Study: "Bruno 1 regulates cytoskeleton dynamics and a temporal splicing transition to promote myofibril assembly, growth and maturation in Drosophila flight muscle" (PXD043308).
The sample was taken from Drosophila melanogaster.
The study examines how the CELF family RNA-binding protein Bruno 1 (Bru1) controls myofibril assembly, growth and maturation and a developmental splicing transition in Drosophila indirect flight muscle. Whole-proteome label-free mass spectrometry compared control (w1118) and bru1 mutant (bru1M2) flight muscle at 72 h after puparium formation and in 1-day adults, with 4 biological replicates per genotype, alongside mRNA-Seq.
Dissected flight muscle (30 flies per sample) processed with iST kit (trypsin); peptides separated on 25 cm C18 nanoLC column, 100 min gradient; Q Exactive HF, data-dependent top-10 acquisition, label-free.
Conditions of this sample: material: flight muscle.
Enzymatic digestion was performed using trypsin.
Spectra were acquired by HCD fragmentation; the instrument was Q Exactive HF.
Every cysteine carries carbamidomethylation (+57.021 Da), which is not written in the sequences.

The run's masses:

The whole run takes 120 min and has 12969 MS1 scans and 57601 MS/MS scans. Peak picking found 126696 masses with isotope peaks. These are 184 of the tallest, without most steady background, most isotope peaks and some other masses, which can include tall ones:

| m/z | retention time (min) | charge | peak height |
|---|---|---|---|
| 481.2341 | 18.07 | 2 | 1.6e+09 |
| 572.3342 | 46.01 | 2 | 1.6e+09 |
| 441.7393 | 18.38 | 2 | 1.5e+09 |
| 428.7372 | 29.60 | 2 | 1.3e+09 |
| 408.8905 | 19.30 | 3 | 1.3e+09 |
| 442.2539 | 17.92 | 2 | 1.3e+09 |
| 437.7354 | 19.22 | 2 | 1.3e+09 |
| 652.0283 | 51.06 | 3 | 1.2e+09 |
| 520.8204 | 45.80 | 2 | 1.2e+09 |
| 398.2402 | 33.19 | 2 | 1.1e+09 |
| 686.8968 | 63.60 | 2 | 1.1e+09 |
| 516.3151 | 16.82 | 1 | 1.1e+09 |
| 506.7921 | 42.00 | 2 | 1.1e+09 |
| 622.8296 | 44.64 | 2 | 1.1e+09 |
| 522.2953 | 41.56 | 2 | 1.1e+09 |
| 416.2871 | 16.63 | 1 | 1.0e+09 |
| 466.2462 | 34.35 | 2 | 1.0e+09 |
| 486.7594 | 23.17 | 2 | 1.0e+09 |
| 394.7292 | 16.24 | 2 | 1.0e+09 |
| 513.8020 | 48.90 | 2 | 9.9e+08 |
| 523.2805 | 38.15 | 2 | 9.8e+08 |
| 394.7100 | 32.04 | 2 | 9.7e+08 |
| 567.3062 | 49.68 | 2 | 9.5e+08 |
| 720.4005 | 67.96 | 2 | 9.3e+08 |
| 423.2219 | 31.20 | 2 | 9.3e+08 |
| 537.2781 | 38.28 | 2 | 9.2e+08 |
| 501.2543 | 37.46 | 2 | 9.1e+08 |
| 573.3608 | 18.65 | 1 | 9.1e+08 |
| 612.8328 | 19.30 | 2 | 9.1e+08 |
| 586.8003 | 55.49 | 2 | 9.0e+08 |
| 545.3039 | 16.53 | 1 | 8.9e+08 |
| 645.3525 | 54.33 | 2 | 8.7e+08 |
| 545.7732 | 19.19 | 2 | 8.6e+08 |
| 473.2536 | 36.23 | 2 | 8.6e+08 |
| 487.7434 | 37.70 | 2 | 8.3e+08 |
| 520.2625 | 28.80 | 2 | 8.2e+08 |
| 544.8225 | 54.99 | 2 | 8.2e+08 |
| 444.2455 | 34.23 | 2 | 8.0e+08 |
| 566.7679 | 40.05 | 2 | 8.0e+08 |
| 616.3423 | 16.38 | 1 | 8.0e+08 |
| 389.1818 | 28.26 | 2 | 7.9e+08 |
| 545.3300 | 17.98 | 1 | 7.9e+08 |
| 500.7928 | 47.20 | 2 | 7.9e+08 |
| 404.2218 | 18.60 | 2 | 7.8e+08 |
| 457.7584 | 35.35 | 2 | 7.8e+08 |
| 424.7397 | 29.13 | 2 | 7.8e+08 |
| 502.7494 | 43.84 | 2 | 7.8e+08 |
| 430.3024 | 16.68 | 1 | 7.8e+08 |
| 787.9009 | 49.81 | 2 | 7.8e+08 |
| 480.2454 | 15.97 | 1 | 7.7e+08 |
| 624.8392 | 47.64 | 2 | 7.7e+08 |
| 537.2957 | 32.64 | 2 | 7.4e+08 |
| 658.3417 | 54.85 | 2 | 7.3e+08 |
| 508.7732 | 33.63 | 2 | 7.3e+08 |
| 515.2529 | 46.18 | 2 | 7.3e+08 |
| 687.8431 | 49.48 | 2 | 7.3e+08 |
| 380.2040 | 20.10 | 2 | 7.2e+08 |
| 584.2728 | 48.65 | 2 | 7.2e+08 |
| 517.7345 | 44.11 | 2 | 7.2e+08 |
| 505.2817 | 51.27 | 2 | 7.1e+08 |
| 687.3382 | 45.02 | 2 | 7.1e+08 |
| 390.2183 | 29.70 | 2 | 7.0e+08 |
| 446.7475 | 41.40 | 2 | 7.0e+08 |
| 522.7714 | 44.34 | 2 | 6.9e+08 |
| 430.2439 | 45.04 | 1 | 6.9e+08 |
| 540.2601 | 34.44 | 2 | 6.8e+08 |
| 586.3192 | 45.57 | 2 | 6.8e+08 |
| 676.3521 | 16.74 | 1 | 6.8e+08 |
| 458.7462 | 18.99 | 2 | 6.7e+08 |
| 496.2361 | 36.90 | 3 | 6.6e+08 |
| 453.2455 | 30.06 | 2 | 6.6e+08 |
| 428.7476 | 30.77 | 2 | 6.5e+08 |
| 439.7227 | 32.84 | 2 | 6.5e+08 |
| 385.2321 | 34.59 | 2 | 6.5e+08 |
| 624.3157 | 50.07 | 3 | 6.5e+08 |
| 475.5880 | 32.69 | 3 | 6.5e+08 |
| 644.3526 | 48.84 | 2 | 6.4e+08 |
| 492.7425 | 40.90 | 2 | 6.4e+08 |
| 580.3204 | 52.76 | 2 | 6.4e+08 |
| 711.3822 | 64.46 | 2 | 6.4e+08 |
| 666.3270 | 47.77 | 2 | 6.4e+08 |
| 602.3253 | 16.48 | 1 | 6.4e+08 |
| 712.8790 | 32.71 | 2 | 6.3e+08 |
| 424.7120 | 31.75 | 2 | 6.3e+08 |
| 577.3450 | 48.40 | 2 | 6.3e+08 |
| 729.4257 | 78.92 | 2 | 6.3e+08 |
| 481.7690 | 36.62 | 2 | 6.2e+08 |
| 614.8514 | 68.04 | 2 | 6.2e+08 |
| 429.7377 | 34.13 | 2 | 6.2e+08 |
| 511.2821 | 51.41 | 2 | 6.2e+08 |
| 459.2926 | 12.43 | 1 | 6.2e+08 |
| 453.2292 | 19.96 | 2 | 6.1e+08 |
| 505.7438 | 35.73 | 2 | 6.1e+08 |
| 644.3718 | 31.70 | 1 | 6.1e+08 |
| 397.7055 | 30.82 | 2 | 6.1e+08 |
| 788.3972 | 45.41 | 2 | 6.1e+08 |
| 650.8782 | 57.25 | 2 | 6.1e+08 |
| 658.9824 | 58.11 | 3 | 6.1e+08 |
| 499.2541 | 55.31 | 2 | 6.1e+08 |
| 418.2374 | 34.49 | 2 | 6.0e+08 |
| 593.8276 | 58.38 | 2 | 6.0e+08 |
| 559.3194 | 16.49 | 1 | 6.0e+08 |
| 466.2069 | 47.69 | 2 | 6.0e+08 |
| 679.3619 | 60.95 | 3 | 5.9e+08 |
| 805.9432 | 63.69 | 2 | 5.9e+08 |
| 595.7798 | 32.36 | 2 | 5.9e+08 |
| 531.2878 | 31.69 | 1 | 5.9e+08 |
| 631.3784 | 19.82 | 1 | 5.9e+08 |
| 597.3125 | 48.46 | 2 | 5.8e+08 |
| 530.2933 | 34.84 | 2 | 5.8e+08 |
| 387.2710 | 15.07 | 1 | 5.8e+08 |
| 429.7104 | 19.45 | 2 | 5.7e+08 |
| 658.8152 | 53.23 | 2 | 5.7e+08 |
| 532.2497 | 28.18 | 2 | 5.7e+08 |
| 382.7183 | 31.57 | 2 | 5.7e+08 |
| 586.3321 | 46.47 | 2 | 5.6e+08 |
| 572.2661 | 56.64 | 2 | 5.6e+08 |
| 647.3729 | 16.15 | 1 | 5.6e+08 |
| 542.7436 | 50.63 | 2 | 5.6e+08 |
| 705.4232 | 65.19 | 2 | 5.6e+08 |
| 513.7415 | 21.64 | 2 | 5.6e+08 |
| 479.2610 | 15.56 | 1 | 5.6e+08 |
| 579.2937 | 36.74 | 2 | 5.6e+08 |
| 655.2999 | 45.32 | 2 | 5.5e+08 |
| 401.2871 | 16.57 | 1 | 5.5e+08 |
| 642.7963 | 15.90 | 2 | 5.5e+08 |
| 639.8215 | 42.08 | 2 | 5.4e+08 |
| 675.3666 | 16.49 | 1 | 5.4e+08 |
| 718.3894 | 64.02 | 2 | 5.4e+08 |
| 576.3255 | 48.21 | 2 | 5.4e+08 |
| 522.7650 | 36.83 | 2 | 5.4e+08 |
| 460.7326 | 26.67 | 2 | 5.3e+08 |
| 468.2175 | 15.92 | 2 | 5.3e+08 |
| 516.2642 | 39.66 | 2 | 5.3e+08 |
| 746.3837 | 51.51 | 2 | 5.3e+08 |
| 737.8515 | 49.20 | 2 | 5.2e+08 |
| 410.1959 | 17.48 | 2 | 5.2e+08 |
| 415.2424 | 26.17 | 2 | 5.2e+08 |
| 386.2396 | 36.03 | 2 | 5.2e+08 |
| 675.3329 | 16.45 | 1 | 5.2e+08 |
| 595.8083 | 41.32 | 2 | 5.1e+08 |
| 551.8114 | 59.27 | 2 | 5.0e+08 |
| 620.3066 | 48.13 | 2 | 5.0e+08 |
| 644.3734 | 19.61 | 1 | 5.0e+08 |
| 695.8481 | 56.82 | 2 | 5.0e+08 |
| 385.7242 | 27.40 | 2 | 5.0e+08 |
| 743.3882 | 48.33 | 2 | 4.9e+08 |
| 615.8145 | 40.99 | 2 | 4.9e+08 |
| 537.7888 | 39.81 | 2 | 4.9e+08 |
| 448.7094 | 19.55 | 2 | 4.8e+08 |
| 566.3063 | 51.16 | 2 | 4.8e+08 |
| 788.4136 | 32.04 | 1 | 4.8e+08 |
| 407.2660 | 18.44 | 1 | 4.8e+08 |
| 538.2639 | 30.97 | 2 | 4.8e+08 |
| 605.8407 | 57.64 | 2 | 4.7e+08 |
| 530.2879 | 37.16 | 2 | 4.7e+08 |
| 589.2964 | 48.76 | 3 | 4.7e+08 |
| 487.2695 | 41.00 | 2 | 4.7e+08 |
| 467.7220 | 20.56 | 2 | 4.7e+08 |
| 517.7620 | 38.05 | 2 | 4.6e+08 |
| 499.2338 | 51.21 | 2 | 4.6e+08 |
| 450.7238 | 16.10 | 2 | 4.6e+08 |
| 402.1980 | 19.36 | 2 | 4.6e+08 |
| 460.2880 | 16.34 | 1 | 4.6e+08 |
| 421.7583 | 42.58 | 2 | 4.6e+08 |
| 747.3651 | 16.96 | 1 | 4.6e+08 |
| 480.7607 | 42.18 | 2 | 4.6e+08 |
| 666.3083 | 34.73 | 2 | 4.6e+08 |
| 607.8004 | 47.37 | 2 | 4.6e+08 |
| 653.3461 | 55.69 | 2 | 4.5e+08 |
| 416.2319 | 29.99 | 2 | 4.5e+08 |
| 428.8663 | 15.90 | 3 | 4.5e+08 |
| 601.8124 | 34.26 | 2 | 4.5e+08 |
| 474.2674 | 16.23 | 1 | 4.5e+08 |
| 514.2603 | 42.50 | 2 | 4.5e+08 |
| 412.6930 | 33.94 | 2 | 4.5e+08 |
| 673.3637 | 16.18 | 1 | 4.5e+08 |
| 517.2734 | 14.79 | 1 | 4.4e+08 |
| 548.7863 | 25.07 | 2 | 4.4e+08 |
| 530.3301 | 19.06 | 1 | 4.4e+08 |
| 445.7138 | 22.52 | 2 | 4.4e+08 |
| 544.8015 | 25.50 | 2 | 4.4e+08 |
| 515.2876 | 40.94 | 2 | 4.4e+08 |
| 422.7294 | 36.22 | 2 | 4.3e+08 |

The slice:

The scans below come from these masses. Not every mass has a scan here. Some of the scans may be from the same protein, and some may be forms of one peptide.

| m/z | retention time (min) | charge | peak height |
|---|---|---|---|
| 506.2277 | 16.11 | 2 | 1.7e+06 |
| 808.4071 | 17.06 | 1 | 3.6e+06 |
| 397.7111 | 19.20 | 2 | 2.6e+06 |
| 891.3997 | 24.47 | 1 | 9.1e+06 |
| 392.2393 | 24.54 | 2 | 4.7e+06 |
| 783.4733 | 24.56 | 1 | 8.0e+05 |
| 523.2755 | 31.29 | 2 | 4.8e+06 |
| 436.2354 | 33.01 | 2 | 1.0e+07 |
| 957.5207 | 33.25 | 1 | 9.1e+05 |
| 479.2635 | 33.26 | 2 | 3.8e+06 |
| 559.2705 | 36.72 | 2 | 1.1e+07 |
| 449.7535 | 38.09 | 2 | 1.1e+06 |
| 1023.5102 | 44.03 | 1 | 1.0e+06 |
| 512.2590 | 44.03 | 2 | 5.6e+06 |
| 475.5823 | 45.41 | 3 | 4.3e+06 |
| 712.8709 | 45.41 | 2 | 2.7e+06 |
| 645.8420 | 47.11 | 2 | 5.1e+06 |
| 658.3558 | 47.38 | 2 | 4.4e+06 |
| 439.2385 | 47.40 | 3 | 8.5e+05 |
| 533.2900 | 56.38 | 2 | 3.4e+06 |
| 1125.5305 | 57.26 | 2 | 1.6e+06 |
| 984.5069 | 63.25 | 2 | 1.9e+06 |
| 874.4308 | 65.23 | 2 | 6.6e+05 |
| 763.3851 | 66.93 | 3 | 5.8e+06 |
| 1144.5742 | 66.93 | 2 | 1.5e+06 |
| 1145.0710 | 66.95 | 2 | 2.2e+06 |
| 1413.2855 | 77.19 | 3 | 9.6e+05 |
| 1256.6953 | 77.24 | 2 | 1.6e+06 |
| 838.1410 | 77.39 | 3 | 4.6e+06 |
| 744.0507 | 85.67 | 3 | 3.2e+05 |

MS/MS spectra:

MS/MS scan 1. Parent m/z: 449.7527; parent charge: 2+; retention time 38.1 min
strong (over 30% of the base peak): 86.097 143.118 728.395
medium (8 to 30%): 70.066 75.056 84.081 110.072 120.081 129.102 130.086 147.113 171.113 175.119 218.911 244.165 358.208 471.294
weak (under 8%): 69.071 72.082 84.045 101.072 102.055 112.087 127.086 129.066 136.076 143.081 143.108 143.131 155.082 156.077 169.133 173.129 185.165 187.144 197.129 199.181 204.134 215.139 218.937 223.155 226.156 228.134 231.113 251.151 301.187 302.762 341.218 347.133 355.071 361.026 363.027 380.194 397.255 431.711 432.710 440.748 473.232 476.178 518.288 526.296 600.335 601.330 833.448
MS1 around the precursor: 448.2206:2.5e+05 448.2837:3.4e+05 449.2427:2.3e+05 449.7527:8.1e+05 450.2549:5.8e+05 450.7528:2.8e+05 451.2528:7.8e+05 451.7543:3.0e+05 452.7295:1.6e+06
Best match: GIGAELGGPK
ID confidence: very strong
Other possibilities: none
Annotated peaks: 70.066 is immonium P; 84.045 is immonium E-H2O; 84.081 is immonium K-NH3; 86.097 is immonium L/I; 101.072 is int(GA-CO); 102.055 is immonium E; 127.086 is int(GP-CO); 129.066 is int(GA); 129.102 is y1-H2O; 130.086 is y1-NH3; 143.118 is a2; 147.113 is y1; 155.082 is int(GP); 171.113 is b2; 226.156 is y2-H2O; 228.134 is b3; 244.165 is y2; 301.187 is y3; 358.208 is y4; 440.748 is precursor-H2O++; 471.294 is y5; 600.335 is y6; 728.395 is y8

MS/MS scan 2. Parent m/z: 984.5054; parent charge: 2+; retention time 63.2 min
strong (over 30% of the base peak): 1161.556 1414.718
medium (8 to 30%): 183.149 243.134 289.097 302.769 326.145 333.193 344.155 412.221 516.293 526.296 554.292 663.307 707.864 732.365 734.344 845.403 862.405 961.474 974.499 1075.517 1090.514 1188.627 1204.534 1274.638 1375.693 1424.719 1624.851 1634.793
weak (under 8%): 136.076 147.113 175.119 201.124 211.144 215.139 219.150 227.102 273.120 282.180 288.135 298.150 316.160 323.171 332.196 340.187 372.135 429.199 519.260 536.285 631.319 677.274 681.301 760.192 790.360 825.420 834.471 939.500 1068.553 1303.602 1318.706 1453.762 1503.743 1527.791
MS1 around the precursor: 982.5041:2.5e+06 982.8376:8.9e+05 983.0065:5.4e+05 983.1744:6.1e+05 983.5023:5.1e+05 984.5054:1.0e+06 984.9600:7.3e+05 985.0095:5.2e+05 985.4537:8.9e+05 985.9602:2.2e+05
Best match: AGSGAPIPELTEITDNVQR
ID confidence: very strong
Other possibilities: none
Annotated peaks: 175.119 is y1; 273.120 is b4; 282.180 is int(API); 316.160 is a5; 326.145 is b5-H2O; 340.187 is int(IPE); 344.155 is b5; 516.293 is y4; 526.296 is a7; 536.285 is b7-H2O; 554.292 is b7; 631.319 is y5; 707.864 is y12++; 732.365 is y6; 974.499 is y8; 1075.517 is y9; 1188.627 is y10; 1414.718 is y12; 1527.791 is y13; 1624.851 is y14

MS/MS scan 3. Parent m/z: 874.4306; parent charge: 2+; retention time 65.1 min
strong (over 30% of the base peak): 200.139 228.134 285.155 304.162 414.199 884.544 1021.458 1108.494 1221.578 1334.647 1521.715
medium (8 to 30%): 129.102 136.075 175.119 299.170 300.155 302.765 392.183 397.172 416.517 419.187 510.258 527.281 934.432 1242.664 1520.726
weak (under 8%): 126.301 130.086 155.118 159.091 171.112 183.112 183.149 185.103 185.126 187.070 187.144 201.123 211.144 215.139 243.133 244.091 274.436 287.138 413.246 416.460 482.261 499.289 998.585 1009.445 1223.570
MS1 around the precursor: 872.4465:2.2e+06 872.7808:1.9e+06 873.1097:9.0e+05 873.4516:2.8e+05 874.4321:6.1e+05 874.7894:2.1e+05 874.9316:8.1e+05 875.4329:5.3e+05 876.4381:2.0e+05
Best match: NLGEILSSCELIDER
ID confidence: very strong
Other possibilities: none
Annotated peaks: 171.112 is int(LG); 175.119 is y1; 183.112 is int(LS-H2O); 187.070 is int(GE); 200.139 is a2; 201.123 is int(LS); 215.139 is int(EI-CO); 228.134 is b2; 243.133 is int(EI); 285.155 is b3; 287.138 is y2-NH3; 300.155 is int(LGE); 304.162 is y2; 397.172 is b4-NH3; 414.199 is b4; 419.187 is y3; 499.289 is a5; 510.258 is b5-NH3; 527.281 is b5; 934.432 is y7; 1021.458 is y8; 1108.494 is y9; 1221.578 is y10; 1520.726 is y13

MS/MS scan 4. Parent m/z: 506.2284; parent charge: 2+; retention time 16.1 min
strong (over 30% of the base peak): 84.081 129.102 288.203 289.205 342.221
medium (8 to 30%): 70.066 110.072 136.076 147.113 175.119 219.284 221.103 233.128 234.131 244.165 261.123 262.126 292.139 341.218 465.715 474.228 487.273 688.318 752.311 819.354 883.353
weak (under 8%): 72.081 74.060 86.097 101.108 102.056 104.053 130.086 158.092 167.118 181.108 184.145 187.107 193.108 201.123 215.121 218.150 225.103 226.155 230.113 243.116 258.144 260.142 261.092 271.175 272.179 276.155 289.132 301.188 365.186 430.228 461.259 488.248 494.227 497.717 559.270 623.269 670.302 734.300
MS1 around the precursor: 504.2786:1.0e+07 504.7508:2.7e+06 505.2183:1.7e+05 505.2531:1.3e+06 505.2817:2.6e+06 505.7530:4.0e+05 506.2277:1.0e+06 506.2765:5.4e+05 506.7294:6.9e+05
Best match: KMEEEM(ox)AK
ID confidence: strong
Other possibilities: none
Annotated peaks: 84.081 is immonium K-NH3; 101.108 is a1; 102.056 is immonium E; 104.053 is immonium M; 129.102 is y1-H2O; 130.086 is y1-NH3; 147.113 is y1; 201.123 is y2-NH3; 218.150 is y2; 243.116 is b2-NH3; 260.142 is b2; 301.188 is y3-CH4SO; 365.186 is y3; 430.228 is y4-CH4SO; 474.228 is precursor-CH4SO++; 494.227 is y4; 497.717 is precursor-NH3++; 559.270 is y5-CH4SO; 623.269 is y5; 688.318 is y6-CH4SO; 734.300 is y6-H2O; 752.311 is y6; 819.354 is y7-CH4SO; 883.353 is y7

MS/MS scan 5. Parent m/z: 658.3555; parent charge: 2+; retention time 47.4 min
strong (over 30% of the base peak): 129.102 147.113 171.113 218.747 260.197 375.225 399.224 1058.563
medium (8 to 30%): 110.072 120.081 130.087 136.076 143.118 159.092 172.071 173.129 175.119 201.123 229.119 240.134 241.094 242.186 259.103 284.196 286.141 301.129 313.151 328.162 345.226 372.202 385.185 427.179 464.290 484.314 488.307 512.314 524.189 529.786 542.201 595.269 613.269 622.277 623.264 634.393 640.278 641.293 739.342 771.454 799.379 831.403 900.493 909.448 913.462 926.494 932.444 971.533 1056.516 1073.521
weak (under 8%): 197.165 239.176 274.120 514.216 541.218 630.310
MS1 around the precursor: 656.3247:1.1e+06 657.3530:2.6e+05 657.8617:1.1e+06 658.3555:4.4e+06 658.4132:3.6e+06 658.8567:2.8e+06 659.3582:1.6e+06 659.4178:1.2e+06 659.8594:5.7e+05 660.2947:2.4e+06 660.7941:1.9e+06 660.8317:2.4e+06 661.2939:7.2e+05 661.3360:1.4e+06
Best match: GSISAEHGIGFLK
ID confidence: very strong
Other possibilities: none
Annotated peaks: 110.072 is immonium H; 120.081 is immonium F; 129.102 is y1-H2O; 130.087 is y1-NH3; 147.113 is y1; 240.134 is b3-H2O; 242.186 is y2-H2O; 260.197 is y2; 464.290 is y4; 529.786 is y10++; 634.393 is y6; 739.342 is b8; 771.454 is y7; 900.493 is y8; 909.448 is b10; 971.533 is y9; 1056.516 is b11; 1058.563 is y10

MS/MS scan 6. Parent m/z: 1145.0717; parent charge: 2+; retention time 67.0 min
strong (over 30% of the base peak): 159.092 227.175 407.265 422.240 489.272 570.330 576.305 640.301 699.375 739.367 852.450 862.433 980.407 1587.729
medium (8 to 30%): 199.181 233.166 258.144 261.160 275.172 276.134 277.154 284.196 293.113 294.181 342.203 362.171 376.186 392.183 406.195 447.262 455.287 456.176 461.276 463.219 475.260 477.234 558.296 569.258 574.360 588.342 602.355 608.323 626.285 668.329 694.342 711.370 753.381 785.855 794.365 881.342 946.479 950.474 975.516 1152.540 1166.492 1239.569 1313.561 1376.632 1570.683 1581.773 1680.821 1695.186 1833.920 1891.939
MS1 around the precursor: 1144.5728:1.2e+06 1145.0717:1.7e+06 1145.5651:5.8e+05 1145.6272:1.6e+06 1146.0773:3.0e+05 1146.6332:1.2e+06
Best match: IILDFVPNHSSDENVWFQK selected as M+1
ID confidence: very strong
Other possibilities: none
Annotated peaks: 159.092 is immonium W; 199.181 is a2; 227.175 is b2; 258.144 is y2-NH3; 275.172 is y2; 342.203 is int(ILD); 362.171 is int(DFV); 376.186 is int(LDF); 422.240 is y3; 455.287 is b4; 475.260 is int(LDFV); 489.272 is int(ILDF); 574.360 is a5; 602.355 is b5; 608.323 is y4; 785.855 is y13-NH3++; 794.365 is y13++; 950.474 is y7; 1152.540 is y9; 1239.569 is y10; 1376.632 is y11; 1570.683 is y13-NH3; 1581.773 is b14; 1587.729 is y13; 1680.821 is b15

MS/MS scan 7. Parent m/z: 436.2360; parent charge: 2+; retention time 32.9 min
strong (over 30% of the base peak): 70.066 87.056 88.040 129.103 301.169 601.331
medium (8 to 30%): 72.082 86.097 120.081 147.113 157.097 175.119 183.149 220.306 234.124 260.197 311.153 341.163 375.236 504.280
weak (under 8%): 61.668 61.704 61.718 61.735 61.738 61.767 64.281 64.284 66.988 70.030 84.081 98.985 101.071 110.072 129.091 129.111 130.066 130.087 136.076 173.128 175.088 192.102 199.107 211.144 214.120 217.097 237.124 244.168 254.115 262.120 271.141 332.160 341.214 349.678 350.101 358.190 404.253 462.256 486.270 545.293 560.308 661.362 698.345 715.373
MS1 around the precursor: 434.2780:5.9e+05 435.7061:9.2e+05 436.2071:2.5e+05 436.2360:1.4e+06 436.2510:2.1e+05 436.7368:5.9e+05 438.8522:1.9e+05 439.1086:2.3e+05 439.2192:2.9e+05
Best match: GVNPESIR
ID confidence: very strong
Other possibilities: none
Annotated peaks: 70.066 is immonium P; 72.082 is immonium V; 86.097 is immonium L/I; 87.056 is immonium N; 129.103 is a2; 157.097 is b2; 175.119 is y1; 214.120 is int(VN); 254.115 is b3-NH3; 271.141 is b3; 301.169 is y5++; 349.678 is y6-NH3++; 358.190 is y6++; 375.236 is y3; 486.270 is y4-H2O; 504.280 is y4; 601.331 is y5; 698.345 is y6-NH3; 715.373 is y6

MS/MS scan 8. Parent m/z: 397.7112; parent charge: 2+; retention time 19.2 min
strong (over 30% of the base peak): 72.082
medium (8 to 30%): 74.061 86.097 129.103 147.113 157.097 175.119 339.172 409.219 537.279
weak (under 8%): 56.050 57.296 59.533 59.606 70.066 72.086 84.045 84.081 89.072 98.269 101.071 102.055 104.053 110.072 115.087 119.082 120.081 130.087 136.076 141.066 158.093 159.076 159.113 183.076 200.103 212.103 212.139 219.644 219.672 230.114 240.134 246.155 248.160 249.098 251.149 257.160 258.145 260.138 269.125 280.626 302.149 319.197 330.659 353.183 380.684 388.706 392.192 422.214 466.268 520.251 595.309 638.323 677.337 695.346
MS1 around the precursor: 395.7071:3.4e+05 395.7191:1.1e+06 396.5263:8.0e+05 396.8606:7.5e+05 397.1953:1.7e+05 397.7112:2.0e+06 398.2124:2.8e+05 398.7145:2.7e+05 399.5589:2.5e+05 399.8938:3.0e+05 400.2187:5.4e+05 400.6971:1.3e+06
Best match: VGTQYAR
ID confidence: very strong
Other possibilities: none
Annotated peaks: 72.082 is immonium V; 74.061 is immonium T; 84.045 is immonium Q-NH3; 101.071 is immonium Q; 129.103 is a2; 136.076 is immonium Y; 141.066 is int(GT-H2O); 157.097 is b2; 158.093 is y1-NH3; 159.076 is int(GT); 175.119 is y1; 212.103 is int(TQ-H2O); 230.114 is int(TQ); 240.134 is b3-H2O; 246.155 is y2; 258.145 is b3; 339.172 is y6-H2O++; 388.706 is precursor-H2O++; 392.192 is y3-NH3; 409.219 is y3; 520.251 is y4-NH3; 537.279 is y4; 638.323 is y5; 677.337 is y6-H2O; 695.346 is y6

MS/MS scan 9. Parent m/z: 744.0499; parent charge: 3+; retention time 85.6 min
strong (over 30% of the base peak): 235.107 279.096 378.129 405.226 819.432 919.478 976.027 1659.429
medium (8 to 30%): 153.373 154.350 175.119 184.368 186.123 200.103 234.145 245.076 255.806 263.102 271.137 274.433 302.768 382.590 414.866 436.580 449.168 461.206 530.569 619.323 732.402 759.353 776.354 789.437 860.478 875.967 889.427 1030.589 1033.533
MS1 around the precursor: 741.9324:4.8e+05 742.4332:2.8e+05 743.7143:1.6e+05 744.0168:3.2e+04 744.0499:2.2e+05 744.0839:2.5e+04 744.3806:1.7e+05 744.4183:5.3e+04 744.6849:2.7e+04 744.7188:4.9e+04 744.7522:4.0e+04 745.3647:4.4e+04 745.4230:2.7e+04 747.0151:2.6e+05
Best match: YDISLPLRDFYNIVDVMR selected as M+1
ID confidence: very strong
Other possibilities: none
Annotated peaks: 175.119 is y1; 235.107 is int(DF-CO); 263.102 is int(DF); 279.096 is b2; 405.226 is y3; 461.206 is b4-H2O; 619.323 is y5; 732.402 is y6; 819.432 is y13++; 875.967 is y14++; 919.478 is y15++; 976.027 is y16++; 1033.533 is y17++

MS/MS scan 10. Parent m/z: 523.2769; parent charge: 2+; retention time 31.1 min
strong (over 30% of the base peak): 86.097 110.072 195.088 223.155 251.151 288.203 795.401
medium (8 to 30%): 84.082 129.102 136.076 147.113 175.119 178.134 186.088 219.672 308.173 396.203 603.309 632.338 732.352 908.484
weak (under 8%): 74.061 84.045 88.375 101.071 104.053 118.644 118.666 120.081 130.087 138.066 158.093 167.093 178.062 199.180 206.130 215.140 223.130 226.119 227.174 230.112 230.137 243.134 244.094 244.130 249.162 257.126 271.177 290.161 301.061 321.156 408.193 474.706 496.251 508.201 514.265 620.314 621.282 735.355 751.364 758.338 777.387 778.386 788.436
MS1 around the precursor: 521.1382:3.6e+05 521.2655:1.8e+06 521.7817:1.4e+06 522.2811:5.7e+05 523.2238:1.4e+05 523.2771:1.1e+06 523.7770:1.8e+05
Best match: HIYTQDLR
ID confidence: very strong
Other possibilities: none
Annotated peaks: 74.061 is immonium T; 84.045 is immonium Q-NH3; 86.097 is immonium L/I; 101.071 is immonium Q; 110.072 is immonium H; 136.076 is immonium Y; 158.093 is y1-NH3; 175.119 is y1; 223.155 is a2; 230.112 is int(TQ); 244.094 is int(QD); 251.151 is b2; 271.177 is y2-NH3; 288.203 is y2; 396.203 is b3-H2O; 508.201 is int(YTQD); 632.338 is y5; 777.387 is y6-H2O; 795.401 is y6; 908.484 is y7

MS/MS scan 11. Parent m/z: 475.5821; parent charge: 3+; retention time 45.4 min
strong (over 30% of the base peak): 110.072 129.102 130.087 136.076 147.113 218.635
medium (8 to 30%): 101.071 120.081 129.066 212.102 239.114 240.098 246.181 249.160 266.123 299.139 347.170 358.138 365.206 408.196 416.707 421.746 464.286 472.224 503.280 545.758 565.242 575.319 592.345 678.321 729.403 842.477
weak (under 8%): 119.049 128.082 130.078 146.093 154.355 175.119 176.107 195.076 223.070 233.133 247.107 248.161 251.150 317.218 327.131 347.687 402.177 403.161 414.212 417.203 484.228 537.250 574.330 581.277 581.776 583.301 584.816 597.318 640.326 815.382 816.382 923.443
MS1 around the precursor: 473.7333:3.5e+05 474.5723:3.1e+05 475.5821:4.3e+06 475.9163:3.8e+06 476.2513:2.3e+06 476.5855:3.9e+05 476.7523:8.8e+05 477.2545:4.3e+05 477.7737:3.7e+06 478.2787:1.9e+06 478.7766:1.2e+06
Best match: QQYYLHQFAVK
ID confidence: very strong
Other possibilities: none
Annotated peaks: 101.071 is a1; 110.072 is immonium H; 120.081 is immonium F; 129.102 is y1-H2O; 130.087 is y1-NH3; 136.076 is immonium Y; 147.113 is y1; 239.114 is b2-H2O; 240.098 is b2-NH3; 246.181 is y2; 251.150 is int(LH); 266.123 is int(HQ); 299.139 is int(YY-CO); 317.218 is y3; 327.131 is int(YY); 347.170 is int(QFA); 365.206 is y6++; 402.177 is b3-H2O; 403.161 is b3-NH3; 408.196 is b6-H2O++; 414.212 is int(YLH); 417.203 is b6++; 421.746 is y7++; 464.286 is y4; 472.224 is b7-H2O++; 484.228 is int(HQFA); 503.280 is y8++; 545.758 is b8-H2O++; 565.242 is b4-H2O; 575.319 is y5-NH3; 581.277 is b9-H2O++; 581.776 is b9-H2O++ iso1; 584.816 is y9++; 592.345 is y5; 640.326 is y10-NH3++; 678.321 is b5-H2O; 729.403 is y6; 815.382 is b6-H2O

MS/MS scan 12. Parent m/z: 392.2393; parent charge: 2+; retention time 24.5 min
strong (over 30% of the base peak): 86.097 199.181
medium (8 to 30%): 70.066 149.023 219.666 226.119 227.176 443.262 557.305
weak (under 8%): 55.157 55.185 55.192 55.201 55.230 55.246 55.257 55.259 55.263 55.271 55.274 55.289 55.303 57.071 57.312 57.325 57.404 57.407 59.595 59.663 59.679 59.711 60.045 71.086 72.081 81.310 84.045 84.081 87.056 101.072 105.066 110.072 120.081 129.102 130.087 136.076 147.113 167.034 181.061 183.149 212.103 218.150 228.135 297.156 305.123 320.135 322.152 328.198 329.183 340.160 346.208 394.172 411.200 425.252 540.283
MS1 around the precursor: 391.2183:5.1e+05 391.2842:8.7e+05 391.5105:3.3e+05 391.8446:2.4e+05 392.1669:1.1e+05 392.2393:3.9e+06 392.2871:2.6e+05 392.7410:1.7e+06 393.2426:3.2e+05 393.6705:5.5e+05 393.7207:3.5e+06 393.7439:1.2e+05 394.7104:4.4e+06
Best match: LLNPQAK
ID confidence: very strong
Other possibilities: none
Annotated peaks: 70.066 is immonium P; 84.045 is immonium Q-NH3; 84.081 is immonium K-NH3; 86.097 is immonium L/I; 87.056 is immonium N; 101.072 is immonium Q; 129.102 is y1-H2O; 130.087 is y1-NH3; 147.113 is y1; 199.181 is a2; 212.103 is int(NP); 218.150 is y2; 226.119 is int(PQ); 227.176 is b2; 228.135 is int(LN); 297.156 is int(PQA); 328.198 is y3-H2O; 329.183 is y3-NH3; 340.160 is int(NPQ); 346.208 is y3; 411.200 is int(NPQA); 425.252 is y4-H2O; 443.262 is y4; 540.283 is y5-NH3; 557.305 is y5

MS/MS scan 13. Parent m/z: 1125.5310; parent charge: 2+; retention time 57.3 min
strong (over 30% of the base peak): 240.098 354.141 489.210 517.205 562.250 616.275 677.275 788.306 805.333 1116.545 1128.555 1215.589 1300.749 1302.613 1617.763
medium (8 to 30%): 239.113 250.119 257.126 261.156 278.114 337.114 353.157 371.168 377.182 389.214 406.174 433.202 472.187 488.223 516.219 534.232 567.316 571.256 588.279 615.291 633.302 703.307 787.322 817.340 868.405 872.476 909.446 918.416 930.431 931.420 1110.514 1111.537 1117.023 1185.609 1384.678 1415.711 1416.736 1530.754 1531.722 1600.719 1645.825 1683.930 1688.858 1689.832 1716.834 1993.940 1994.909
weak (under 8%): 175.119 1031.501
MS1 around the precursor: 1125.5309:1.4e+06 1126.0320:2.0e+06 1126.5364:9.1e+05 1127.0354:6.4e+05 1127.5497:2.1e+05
Best match: QQNYVSDISSPLIQDEGDNK
ID confidence: very strong
Other possibilities: none
Annotated peaks: 239.113 is b2-H2O; 240.098 is b2-NH3; 250.119 is int(NY-CO); 257.126 is b2; 261.156 is y2; 278.114 is int(NY); 353.157 is b3-H2O; 354.141 is b3-NH3; 371.168 is b3; 377.182 is int(NYV); 406.174 is int(QNY); 433.202 is y4; 516.219 is b4-H2O; 517.205 is b4-NH3; 534.232 is b4; 562.250 is y5; 567.316 is int(PLIQD); 615.291 is b5-H2O; 616.275 is b5-NH3; 633.302 is b5; 677.275 is y6; 703.307 is b6-NH3; 787.322 is y7-H2O; 788.306 is y7-NH3; 805.333 is y7; 918.416 is y8; 930.431 is b8-H2O; 931.420 is b8-NH3; 1031.501 is y9; 1111.537 is y10-NH3; 1117.023 is precursor-NH3++; 1128.555 is y10; 1215.589 is y11; 1302.613 is y12; 1415.711 is y13; 1617.763 is y15; 1716.834 is y16; 1993.940 is y18

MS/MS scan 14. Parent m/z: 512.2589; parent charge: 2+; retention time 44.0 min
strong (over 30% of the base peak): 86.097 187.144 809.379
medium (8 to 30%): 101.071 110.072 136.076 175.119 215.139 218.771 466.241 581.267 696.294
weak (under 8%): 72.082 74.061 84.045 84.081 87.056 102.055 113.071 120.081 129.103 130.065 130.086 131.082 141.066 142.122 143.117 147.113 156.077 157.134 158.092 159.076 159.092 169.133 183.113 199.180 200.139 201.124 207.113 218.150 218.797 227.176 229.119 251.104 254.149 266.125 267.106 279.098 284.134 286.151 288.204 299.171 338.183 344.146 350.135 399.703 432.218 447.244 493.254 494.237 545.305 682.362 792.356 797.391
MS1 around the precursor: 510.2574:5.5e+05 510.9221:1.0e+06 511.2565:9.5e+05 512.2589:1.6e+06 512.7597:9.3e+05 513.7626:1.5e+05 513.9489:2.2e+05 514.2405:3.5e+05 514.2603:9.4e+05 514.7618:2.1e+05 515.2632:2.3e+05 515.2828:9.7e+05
Best match: TLLDDYQR
ID confidence: very strong
Other possibilities: none
Annotated peaks: 74.061 is a1; 84.045 is immonium Q-NH3; 86.097 is immonium L/I; 101.071 is immonium Q; 136.076 is immonium Y; 158.092 is y1-NH3; 175.119 is y1; 187.144 is a2; 199.180 is int(LL-CO); 201.124 is int(LD-CO); 215.139 is b2; 227.176 is int(LL); 229.119 is int(LD); 251.104 is int(DY-CO); 279.098 is int(DY); 286.151 is y2-NH3; 344.146 is int(LDD); 466.241 is y3; 581.267 is y4; 696.294 is y5; 792.356 is y6-NH3; 809.379 is y6

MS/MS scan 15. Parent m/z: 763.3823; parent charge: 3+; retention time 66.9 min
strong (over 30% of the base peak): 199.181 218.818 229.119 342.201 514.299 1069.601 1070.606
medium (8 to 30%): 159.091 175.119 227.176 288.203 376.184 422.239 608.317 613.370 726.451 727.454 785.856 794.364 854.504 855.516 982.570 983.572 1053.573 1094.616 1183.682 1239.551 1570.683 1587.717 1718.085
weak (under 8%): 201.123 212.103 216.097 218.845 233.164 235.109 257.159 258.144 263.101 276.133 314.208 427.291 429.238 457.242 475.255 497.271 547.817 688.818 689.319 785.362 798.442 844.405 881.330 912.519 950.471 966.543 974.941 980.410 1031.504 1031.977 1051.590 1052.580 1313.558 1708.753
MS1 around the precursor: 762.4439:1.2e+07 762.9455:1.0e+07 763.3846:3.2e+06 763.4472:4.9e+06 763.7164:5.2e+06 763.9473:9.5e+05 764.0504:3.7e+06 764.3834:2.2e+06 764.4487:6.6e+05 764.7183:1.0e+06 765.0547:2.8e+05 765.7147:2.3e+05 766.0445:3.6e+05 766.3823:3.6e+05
Best match: IILDFVPNHSSDENVWFQK
ID confidence: strong
Other possibilities: none
Annotated peaks: 159.091 is immonium W; 199.181 is a2; 227.176 is b2; 257.159 is y2-H2O; 258.144 is y2-NH3; 342.201 is int(ILD); 376.184 is int(LDF); 422.239 is y3; 475.255 is int(LDFV); 608.317 is y4; 688.818 is y11++; 689.319 is y11++ iso1; 785.362 is y13-H2O++; 785.856 is y13-NH3++; 794.364 is y13++; 912.519 is b8; 950.471 is y7; 974.941 is y16++; 1239.551 is y10; 1570.683 is y13-NH3; 1587.717 is y13

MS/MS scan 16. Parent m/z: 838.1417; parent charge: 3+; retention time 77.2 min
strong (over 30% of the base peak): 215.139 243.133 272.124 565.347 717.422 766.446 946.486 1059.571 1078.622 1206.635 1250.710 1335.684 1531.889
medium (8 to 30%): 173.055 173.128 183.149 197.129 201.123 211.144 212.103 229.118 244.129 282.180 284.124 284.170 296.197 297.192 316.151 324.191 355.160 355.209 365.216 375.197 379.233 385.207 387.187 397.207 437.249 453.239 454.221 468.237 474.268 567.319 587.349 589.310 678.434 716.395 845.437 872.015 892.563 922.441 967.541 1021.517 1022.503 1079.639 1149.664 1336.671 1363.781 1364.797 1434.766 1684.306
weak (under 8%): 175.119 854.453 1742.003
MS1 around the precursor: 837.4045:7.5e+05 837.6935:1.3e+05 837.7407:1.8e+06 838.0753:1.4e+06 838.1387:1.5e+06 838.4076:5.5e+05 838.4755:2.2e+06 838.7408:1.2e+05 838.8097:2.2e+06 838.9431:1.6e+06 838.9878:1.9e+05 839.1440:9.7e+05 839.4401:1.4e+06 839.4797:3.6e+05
Best match: DGVLTVDAPLPALTAGETLIPIAHK
ID confidence: very strong
Other possibilities: none
Annotated peaks: 173.055 is b2; 173.128 is int(TV-CO); 183.149 is int(PL-CO); 197.129 is int(LT-H2O); 201.123 is int(TV); 211.144 is int(PL); 215.139 is int(LT); 244.129 is a3; 272.124 is b3; 282.180 is int(APL); 284.124 is int(DAP); 284.170 is y2; 316.151 is int(TVD); 355.209 is y3; 379.233 is int(APLP); 385.207 is b4; 387.187 is int(TVDA); 397.207 is int(DAPL); 468.237 is b5-H2O; 565.347 is y5; 567.319 is b6-H2O; 678.434 is y6; 766.446 is y15++; 892.563 is y8; 1078.622 is y10; 1149.664 is y11; 1250.710 is y12; 1363.781 is y13; 1434.766 is b15; 1531.889 is y15; 1742.003 is y17
Probable second peptide in the scan: ELVEFLTEEIVAER/2 at m/z 838.94, with 175.119 is y1; 243.133 is b2; 375.197 is y3; 474.268 is y4; 587.349 is y5; 716.395 is y6; 845.437 is y7; 946.486 is y8; 1059.571 is y9; 1206.635 is y10; 1335.684 is y11

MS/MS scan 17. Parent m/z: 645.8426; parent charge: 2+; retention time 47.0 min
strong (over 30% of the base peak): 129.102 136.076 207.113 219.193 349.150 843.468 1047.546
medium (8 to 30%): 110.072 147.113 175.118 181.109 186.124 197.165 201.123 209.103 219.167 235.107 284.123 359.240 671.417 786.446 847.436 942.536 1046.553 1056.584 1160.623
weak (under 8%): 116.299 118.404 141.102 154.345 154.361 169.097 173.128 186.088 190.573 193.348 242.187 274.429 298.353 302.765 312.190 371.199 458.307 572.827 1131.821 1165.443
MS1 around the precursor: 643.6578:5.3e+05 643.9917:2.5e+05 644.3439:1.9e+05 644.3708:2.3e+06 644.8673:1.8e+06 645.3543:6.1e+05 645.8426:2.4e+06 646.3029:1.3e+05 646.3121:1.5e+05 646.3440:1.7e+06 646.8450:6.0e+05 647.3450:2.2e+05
Best match: YANVGDNVVAIR
ID confidence: very strong
Other possibilities: none
Annotated peaks: 136.076 is immonium Y; 175.118 is y1; 186.088 is int(AN); 207.113 is a2; 235.107 is b2; 349.150 is b3; 359.240 is y3; 458.307 is y4; 671.417 is y6; 786.446 is y7; 843.468 is y8; 942.536 is y9; 1056.584 is y10

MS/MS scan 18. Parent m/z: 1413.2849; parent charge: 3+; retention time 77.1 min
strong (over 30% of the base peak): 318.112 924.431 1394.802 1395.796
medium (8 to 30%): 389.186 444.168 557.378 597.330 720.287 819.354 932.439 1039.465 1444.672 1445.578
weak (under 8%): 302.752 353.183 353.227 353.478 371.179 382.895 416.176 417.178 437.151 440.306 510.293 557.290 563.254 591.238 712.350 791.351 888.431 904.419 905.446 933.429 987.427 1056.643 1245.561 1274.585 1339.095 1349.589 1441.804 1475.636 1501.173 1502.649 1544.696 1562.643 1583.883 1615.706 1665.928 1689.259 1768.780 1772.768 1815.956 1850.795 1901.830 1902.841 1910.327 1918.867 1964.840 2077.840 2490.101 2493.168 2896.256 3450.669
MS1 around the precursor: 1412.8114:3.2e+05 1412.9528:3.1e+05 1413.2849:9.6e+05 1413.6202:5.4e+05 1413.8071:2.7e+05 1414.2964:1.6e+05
Best match: MDAVPWCFEVLPDADGRYPDEPLSGYTDDPDDSSYLK selected as M+2
ID confidence: strong
Other possibilities: none
Annotated peaks: 318.112 is b3; 389.186 is a4; 417.178 is b4; 437.151 is int(CFE); 444.168 is int(PWC); 510.293 is y4; 591.238 is int(PWCF); 597.330 is y5; 712.350 is y6; 720.287 is int(PWCFE); 819.354 is int(PWCFEV); 924.431 is y8; 1039.465 is y9; 1245.561 is y22++; 1475.636 is y13; 1501.173 is y27++; 1562.643 is y14; 1768.780 is y31++; 1772.768 is y16; 1901.830 is y17; 1902.841 is y17 iso1; 1910.327 is y33++; 2490.101 is y22

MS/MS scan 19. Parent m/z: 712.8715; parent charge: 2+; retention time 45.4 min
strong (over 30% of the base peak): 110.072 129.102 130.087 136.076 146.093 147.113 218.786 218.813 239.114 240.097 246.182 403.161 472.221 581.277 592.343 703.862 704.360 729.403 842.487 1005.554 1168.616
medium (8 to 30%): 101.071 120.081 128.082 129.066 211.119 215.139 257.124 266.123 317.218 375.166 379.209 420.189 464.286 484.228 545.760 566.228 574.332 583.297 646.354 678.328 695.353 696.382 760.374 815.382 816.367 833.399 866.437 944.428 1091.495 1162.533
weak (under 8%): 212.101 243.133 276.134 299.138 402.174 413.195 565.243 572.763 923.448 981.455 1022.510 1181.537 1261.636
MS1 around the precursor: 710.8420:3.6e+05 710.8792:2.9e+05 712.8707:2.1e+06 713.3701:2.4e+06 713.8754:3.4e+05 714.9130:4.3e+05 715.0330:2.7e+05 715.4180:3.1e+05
Same neutral mass as scan 11, in a different charge state and at about the same time. The peaks in common include scan 11's y1, y2, y3, y4, y5 and y6.
Best match: QQYYLHQFAVK
ID confidence: very strong
Other possibilities: none
Annotated peaks: 101.071 is a1; 110.072 is immonium H; 120.081 is immonium F; 129.102 is y1-H2O; 130.087 is y1-NH3; 136.076 is immonium Y; 147.113 is y1; 239.114 is b2-H2O; 240.097 is b2-NH3; 246.182 is y2; 257.124 is b2; 266.123 is int(HQ); 276.134 is int(QF); 317.218 is y3; 379.209 is int(LHQ); 402.174 is b3-H2O; 403.161 is b3-NH3; 413.195 is int(HQF); 420.189 is b3; 464.286 is y4; 472.221 is b7-H2O++; 484.228 is int(HQFA); 545.760 is b8-H2O++; 565.243 is b4-H2O; 566.228 is b4-NH3; 581.277 is b9-H2O++; 592.343 is y5; 678.328 is b5-H2O; 703.862 is precursor-H2O++; 704.360 is precursor-NH3++; 729.403 is y6; 815.382 is b6-H2O; 816.367 is b6-NH3; 833.399 is b6; 842.487 is y7; 944.428 is b7-NH3; 1005.554 is y8; 1091.495 is b8-NH3; 1162.533 is b9-NH3; 1168.616 is y9

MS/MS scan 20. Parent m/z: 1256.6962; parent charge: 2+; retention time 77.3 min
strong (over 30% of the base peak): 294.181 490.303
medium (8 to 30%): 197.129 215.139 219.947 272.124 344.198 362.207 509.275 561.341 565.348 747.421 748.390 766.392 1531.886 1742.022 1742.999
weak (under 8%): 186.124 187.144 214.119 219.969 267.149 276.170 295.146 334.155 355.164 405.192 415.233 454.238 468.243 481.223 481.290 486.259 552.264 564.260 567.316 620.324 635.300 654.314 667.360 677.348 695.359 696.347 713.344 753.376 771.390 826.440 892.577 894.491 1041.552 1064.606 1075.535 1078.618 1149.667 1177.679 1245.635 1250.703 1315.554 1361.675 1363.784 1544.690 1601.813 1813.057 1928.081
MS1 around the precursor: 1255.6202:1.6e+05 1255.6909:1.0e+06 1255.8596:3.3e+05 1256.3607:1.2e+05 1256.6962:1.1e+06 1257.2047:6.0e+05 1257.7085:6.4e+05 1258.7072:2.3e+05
Same neutral mass as scan 16, at another charge and at about the same time. Recurring here: scan 16's y5, y8, y10, y11, y12, y13, y15 and y17.
Best match: DGVLTVDAPLPALTAGETLIPIAHK
ID confidence: strong
Other possibilities: none
Annotated peaks: 267.149 is y2-NH3; 272.124 is b3; 468.243 is b5-H2O; 486.259 is b5; 565.348 is y5; 567.316 is b6-H2O; 753.376 is b8-H2O; 771.390 is b8; 892.577 is y8; 1064.606 is y21++; 1078.618 is y10; 1149.667 is y11; 1250.703 is y12; 1363.784 is y13; 1531.886 is y15; 1742.022 is y17; 1813.057 is y18; 1928.081 is y19

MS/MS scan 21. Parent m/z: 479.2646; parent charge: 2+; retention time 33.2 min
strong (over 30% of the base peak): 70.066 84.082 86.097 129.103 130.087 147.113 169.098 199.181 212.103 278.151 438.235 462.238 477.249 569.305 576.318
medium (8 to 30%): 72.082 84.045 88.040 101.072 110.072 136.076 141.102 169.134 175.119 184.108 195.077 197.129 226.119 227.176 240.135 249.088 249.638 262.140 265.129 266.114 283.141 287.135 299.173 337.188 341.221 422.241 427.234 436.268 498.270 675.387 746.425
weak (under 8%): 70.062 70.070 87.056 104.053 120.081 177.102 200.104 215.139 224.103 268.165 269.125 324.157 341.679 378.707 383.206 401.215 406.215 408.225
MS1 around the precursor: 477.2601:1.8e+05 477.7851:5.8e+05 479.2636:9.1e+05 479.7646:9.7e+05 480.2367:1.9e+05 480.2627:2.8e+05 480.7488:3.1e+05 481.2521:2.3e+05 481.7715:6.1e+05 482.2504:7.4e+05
Best match: NPAVVAQMK
ID confidence: very strong
Other possibilities: none
Annotated peaks: 70.066 is immonium P; 72.082 is immonium V; 84.045 is immonium Q-NH3; 84.082 is immonium K-NH3; 87.056 is a1; 101.072 is immonium Q; 104.053 is immonium M; 129.103 is y1-H2O; 130.087 is y1-NH3; 141.102 is int(PA-CO); 147.113 is y1; 169.098 is int(PA); 184.108 is a2; 195.077 is b2-NH3; 200.104 is int(AQ); 212.103 is b2; 265.129 is b3-H2O; 266.114 is b3-NH3; 268.165 is int(PAV); 278.151 is y2; 283.141 is b3; 299.173 is int(VAQ); 341.221 is int(AVVA); 406.215 is y3; 422.241 is y8++; 477.249 is y4; 576.318 is y5; 675.387 is y6; 746.425 is y7

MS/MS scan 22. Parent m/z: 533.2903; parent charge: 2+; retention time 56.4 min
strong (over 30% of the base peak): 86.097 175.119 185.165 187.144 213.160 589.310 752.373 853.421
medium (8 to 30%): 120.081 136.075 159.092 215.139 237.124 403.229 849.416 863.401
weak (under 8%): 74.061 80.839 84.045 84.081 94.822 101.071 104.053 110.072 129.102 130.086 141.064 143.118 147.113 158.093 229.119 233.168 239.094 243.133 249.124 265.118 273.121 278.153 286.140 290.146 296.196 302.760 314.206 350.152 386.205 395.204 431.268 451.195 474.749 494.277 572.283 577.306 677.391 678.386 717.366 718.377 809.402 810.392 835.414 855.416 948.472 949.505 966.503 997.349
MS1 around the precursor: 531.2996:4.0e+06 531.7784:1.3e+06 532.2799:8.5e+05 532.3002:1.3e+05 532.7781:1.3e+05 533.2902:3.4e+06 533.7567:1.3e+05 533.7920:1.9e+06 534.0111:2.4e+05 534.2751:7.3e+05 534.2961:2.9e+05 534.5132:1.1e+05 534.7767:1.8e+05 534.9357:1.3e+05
Best match: VLTYWLDR
ID confidence: very strong
Other possibilities: none
Annotated peaks: 74.061 is immonium T; 86.097 is immonium L/I; 136.075 is immonium Y; 158.093 is y1-NH3; 159.092 is immonium W; 175.119 is y1; 185.165 is a2; 187.144 is int(LT-CO); 213.160 is b2; 215.139 is int(LT); 229.119 is int(LD); 237.124 is int(TY-CO); 265.118 is int(TY); 273.121 is y2-NH3; 290.146 is y2; 296.196 is b3-H2O; 314.206 is b3; 350.152 is int(YW); 386.205 is y3-NH3; 403.229 is y3; 451.195 is int(TYW); 474.749 is y7-H2O++; 572.283 is y4-NH3; 589.310 is y4; 752.373 is y5; 835.414 is y6-H2O; 853.421 is y6; 966.503 is y7

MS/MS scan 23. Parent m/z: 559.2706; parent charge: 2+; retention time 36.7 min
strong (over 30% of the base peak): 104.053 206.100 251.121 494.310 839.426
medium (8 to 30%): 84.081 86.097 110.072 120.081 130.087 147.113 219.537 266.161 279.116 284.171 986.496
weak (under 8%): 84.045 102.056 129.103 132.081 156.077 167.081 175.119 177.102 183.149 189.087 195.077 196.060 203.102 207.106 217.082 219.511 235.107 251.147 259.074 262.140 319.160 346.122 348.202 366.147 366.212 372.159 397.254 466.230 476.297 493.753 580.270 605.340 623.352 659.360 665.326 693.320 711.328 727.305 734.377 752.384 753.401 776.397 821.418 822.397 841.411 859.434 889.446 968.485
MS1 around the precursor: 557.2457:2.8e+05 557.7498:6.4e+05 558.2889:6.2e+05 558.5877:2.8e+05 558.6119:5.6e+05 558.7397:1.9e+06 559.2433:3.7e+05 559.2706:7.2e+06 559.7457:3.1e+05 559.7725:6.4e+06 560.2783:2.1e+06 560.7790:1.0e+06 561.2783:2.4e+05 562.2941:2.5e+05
Best match: MFSEEPIHK
ID confidence: very strong
Other possibilities: none
Annotated peaks: 84.045 is immonium E-H2O; 84.081 is immonium K-NH3; 86.097 is immonium L/I; 102.056 is immonium E; 104.053 is immonium M; 110.072 is immonium H; 120.081 is immonium F; 129.103 is y1-H2O; 130.087 is y1-NH3; 147.113 is y1; 189.087 is int(SE-CO); 217.082 is int(SE); 235.107 is int(FS); 251.121 is a2; 266.161 is y2-H2O; 279.116 is b2; 284.171 is y2; 346.122 is int(SEE); 348.202 is int(PIH); 366.147 is b3; 397.254 is y3; 476.297 is y4-H2O; 493.753 is y8++; 494.310 is y4; 605.340 is y5-H2O; 623.352 is y5; 734.377 is y6-H2O; 752.384 is y6; 821.418 is y7-H2O; 822.397 is y7-NH3; 839.426 is y7; 968.485 is y8-H2O; 986.496 is y8
Probable second peptide in the scan: EM(ox)LM(ox)NFGDK/2 at m/z 558.74, with 262.140 is y2; 319.160 is y3; 466.230 is y4; 580.270 is y5; 727.305 is y6

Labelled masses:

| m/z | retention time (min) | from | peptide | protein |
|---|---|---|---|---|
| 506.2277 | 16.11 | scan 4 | KMEEEM(ox)AK | dHspB8 |
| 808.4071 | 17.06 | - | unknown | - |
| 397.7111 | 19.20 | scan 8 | VGTQYAR | mRpS33 |
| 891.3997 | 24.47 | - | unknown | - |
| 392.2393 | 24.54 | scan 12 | LLNPQAK | Mal-A6 |
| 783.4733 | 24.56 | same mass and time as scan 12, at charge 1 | LLNPQAK | Mal-A6 |
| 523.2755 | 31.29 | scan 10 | HIYTQDLR | Mal-A6 |
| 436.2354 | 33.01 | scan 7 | GVNPESIR | dHspB8 |
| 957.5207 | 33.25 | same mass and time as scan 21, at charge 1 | NPAVVAQMK | Mal-A6 |
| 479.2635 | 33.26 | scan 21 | NPAVVAQMK | Mal-A6 |
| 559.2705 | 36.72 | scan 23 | MFSEEPIHK | mRpS33 |
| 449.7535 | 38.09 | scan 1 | GIGAELGGPK | Calx |
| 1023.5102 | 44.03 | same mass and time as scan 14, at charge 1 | TLLDDYQR | Mal-A6 |
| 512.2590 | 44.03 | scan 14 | TLLDDYQR | Mal-A6 |
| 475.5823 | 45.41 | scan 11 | QQYYLHQFAVK | Mal-A6 |
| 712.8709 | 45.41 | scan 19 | QQYYLHQFAVK | Mal-A6 |
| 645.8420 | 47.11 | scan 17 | YANVGDNVVAIR | Mal-A6 |
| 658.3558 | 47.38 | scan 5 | GSISAEHGIGFLK | D-2-hydroxyglutarate dehydrogenase, mitochondrial (A0A0F6QCQ6) |
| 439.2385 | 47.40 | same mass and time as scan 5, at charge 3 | GSISAEHGIGFLK | D-2-hydroxyglutarate dehydrogenase, mitochondrial (A0A0F6QCQ6) |
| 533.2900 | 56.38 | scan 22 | VLTYWLDR | Mal-A6 |
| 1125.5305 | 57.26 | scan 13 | QQNYVSDISSPLIQDEGDNK | dHspB8 |
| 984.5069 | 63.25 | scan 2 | AGSGAPIPELTEITDNVQR | D-2-hydroxyglutarate dehydrogenase, mitochondrial (A0A0F6QCQ6) |
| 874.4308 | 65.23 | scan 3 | NLGEILSSCELIDER | D-2-hydroxyglutarate dehydrogenase, mitochondrial (A0A0F6QCQ6) |
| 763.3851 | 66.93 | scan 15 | IILDFVPNHSSDENVWFQK | Mal-A6 |
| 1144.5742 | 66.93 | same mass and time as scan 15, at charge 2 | IILDFVPNHSSDENVWFQK | Mal-A6 |
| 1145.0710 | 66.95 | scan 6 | IILDFVPNHSSDENVWFQK selected as M+1 | Mal-A6 |
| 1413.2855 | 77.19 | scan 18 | MDAVPWCFEVLPDADGRYPDEPLSGYTDDPDDSSYLK selected as M+2 | Mal-A6 |
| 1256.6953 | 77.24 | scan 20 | DGVLTVDAPLPALTAGETLIPIAHK | dHspB8 |
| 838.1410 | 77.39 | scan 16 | DGVLTVDAPLPALTAGETLIPIAHK | dHspB8 |
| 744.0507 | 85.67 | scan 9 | YDISLPLRDFYNIVDVMR selected as M+1 | D-2-hydroxyglutarate dehydrogenase, mitochondrial (A0A0F6QCQ6) |

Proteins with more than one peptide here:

- Scans 2, 3, 5 and 9: 4 peptides of D-2-hydroxyglutarate dehydrogenase, mitochondrial (CG3835, A0A0F6QCQ6). These scans cover residues 53-71, 316-330, 417-434 and 485-497 of its 533 residues.
- Scans 4, 7, 13, 16 and 20: 4 peptides of LD37169p (dHspB8, Q9VWG1). These scans cover residues 36-43, 74-93, 146-153 and 159-183 of its 183 residues.
- Scans 6, 10, 11, 12, 14, 15, 17, 18, 19, 21 and 22: 9 peptides of alpha-glucosidase (Mal-A6, A1Z7F1). These scans cover residues 133-151, 199-209, 217-225, 227-234, 241-285, 296-303, 520-531 and 570-576 of its 601 residues.
- Scans 8 and 23: 2 peptides of Small ribosomal subunit protein mS33 (mRpS33, Q9VEV5). These scans cover residues 11-17 and 44-52 of its 113 residues.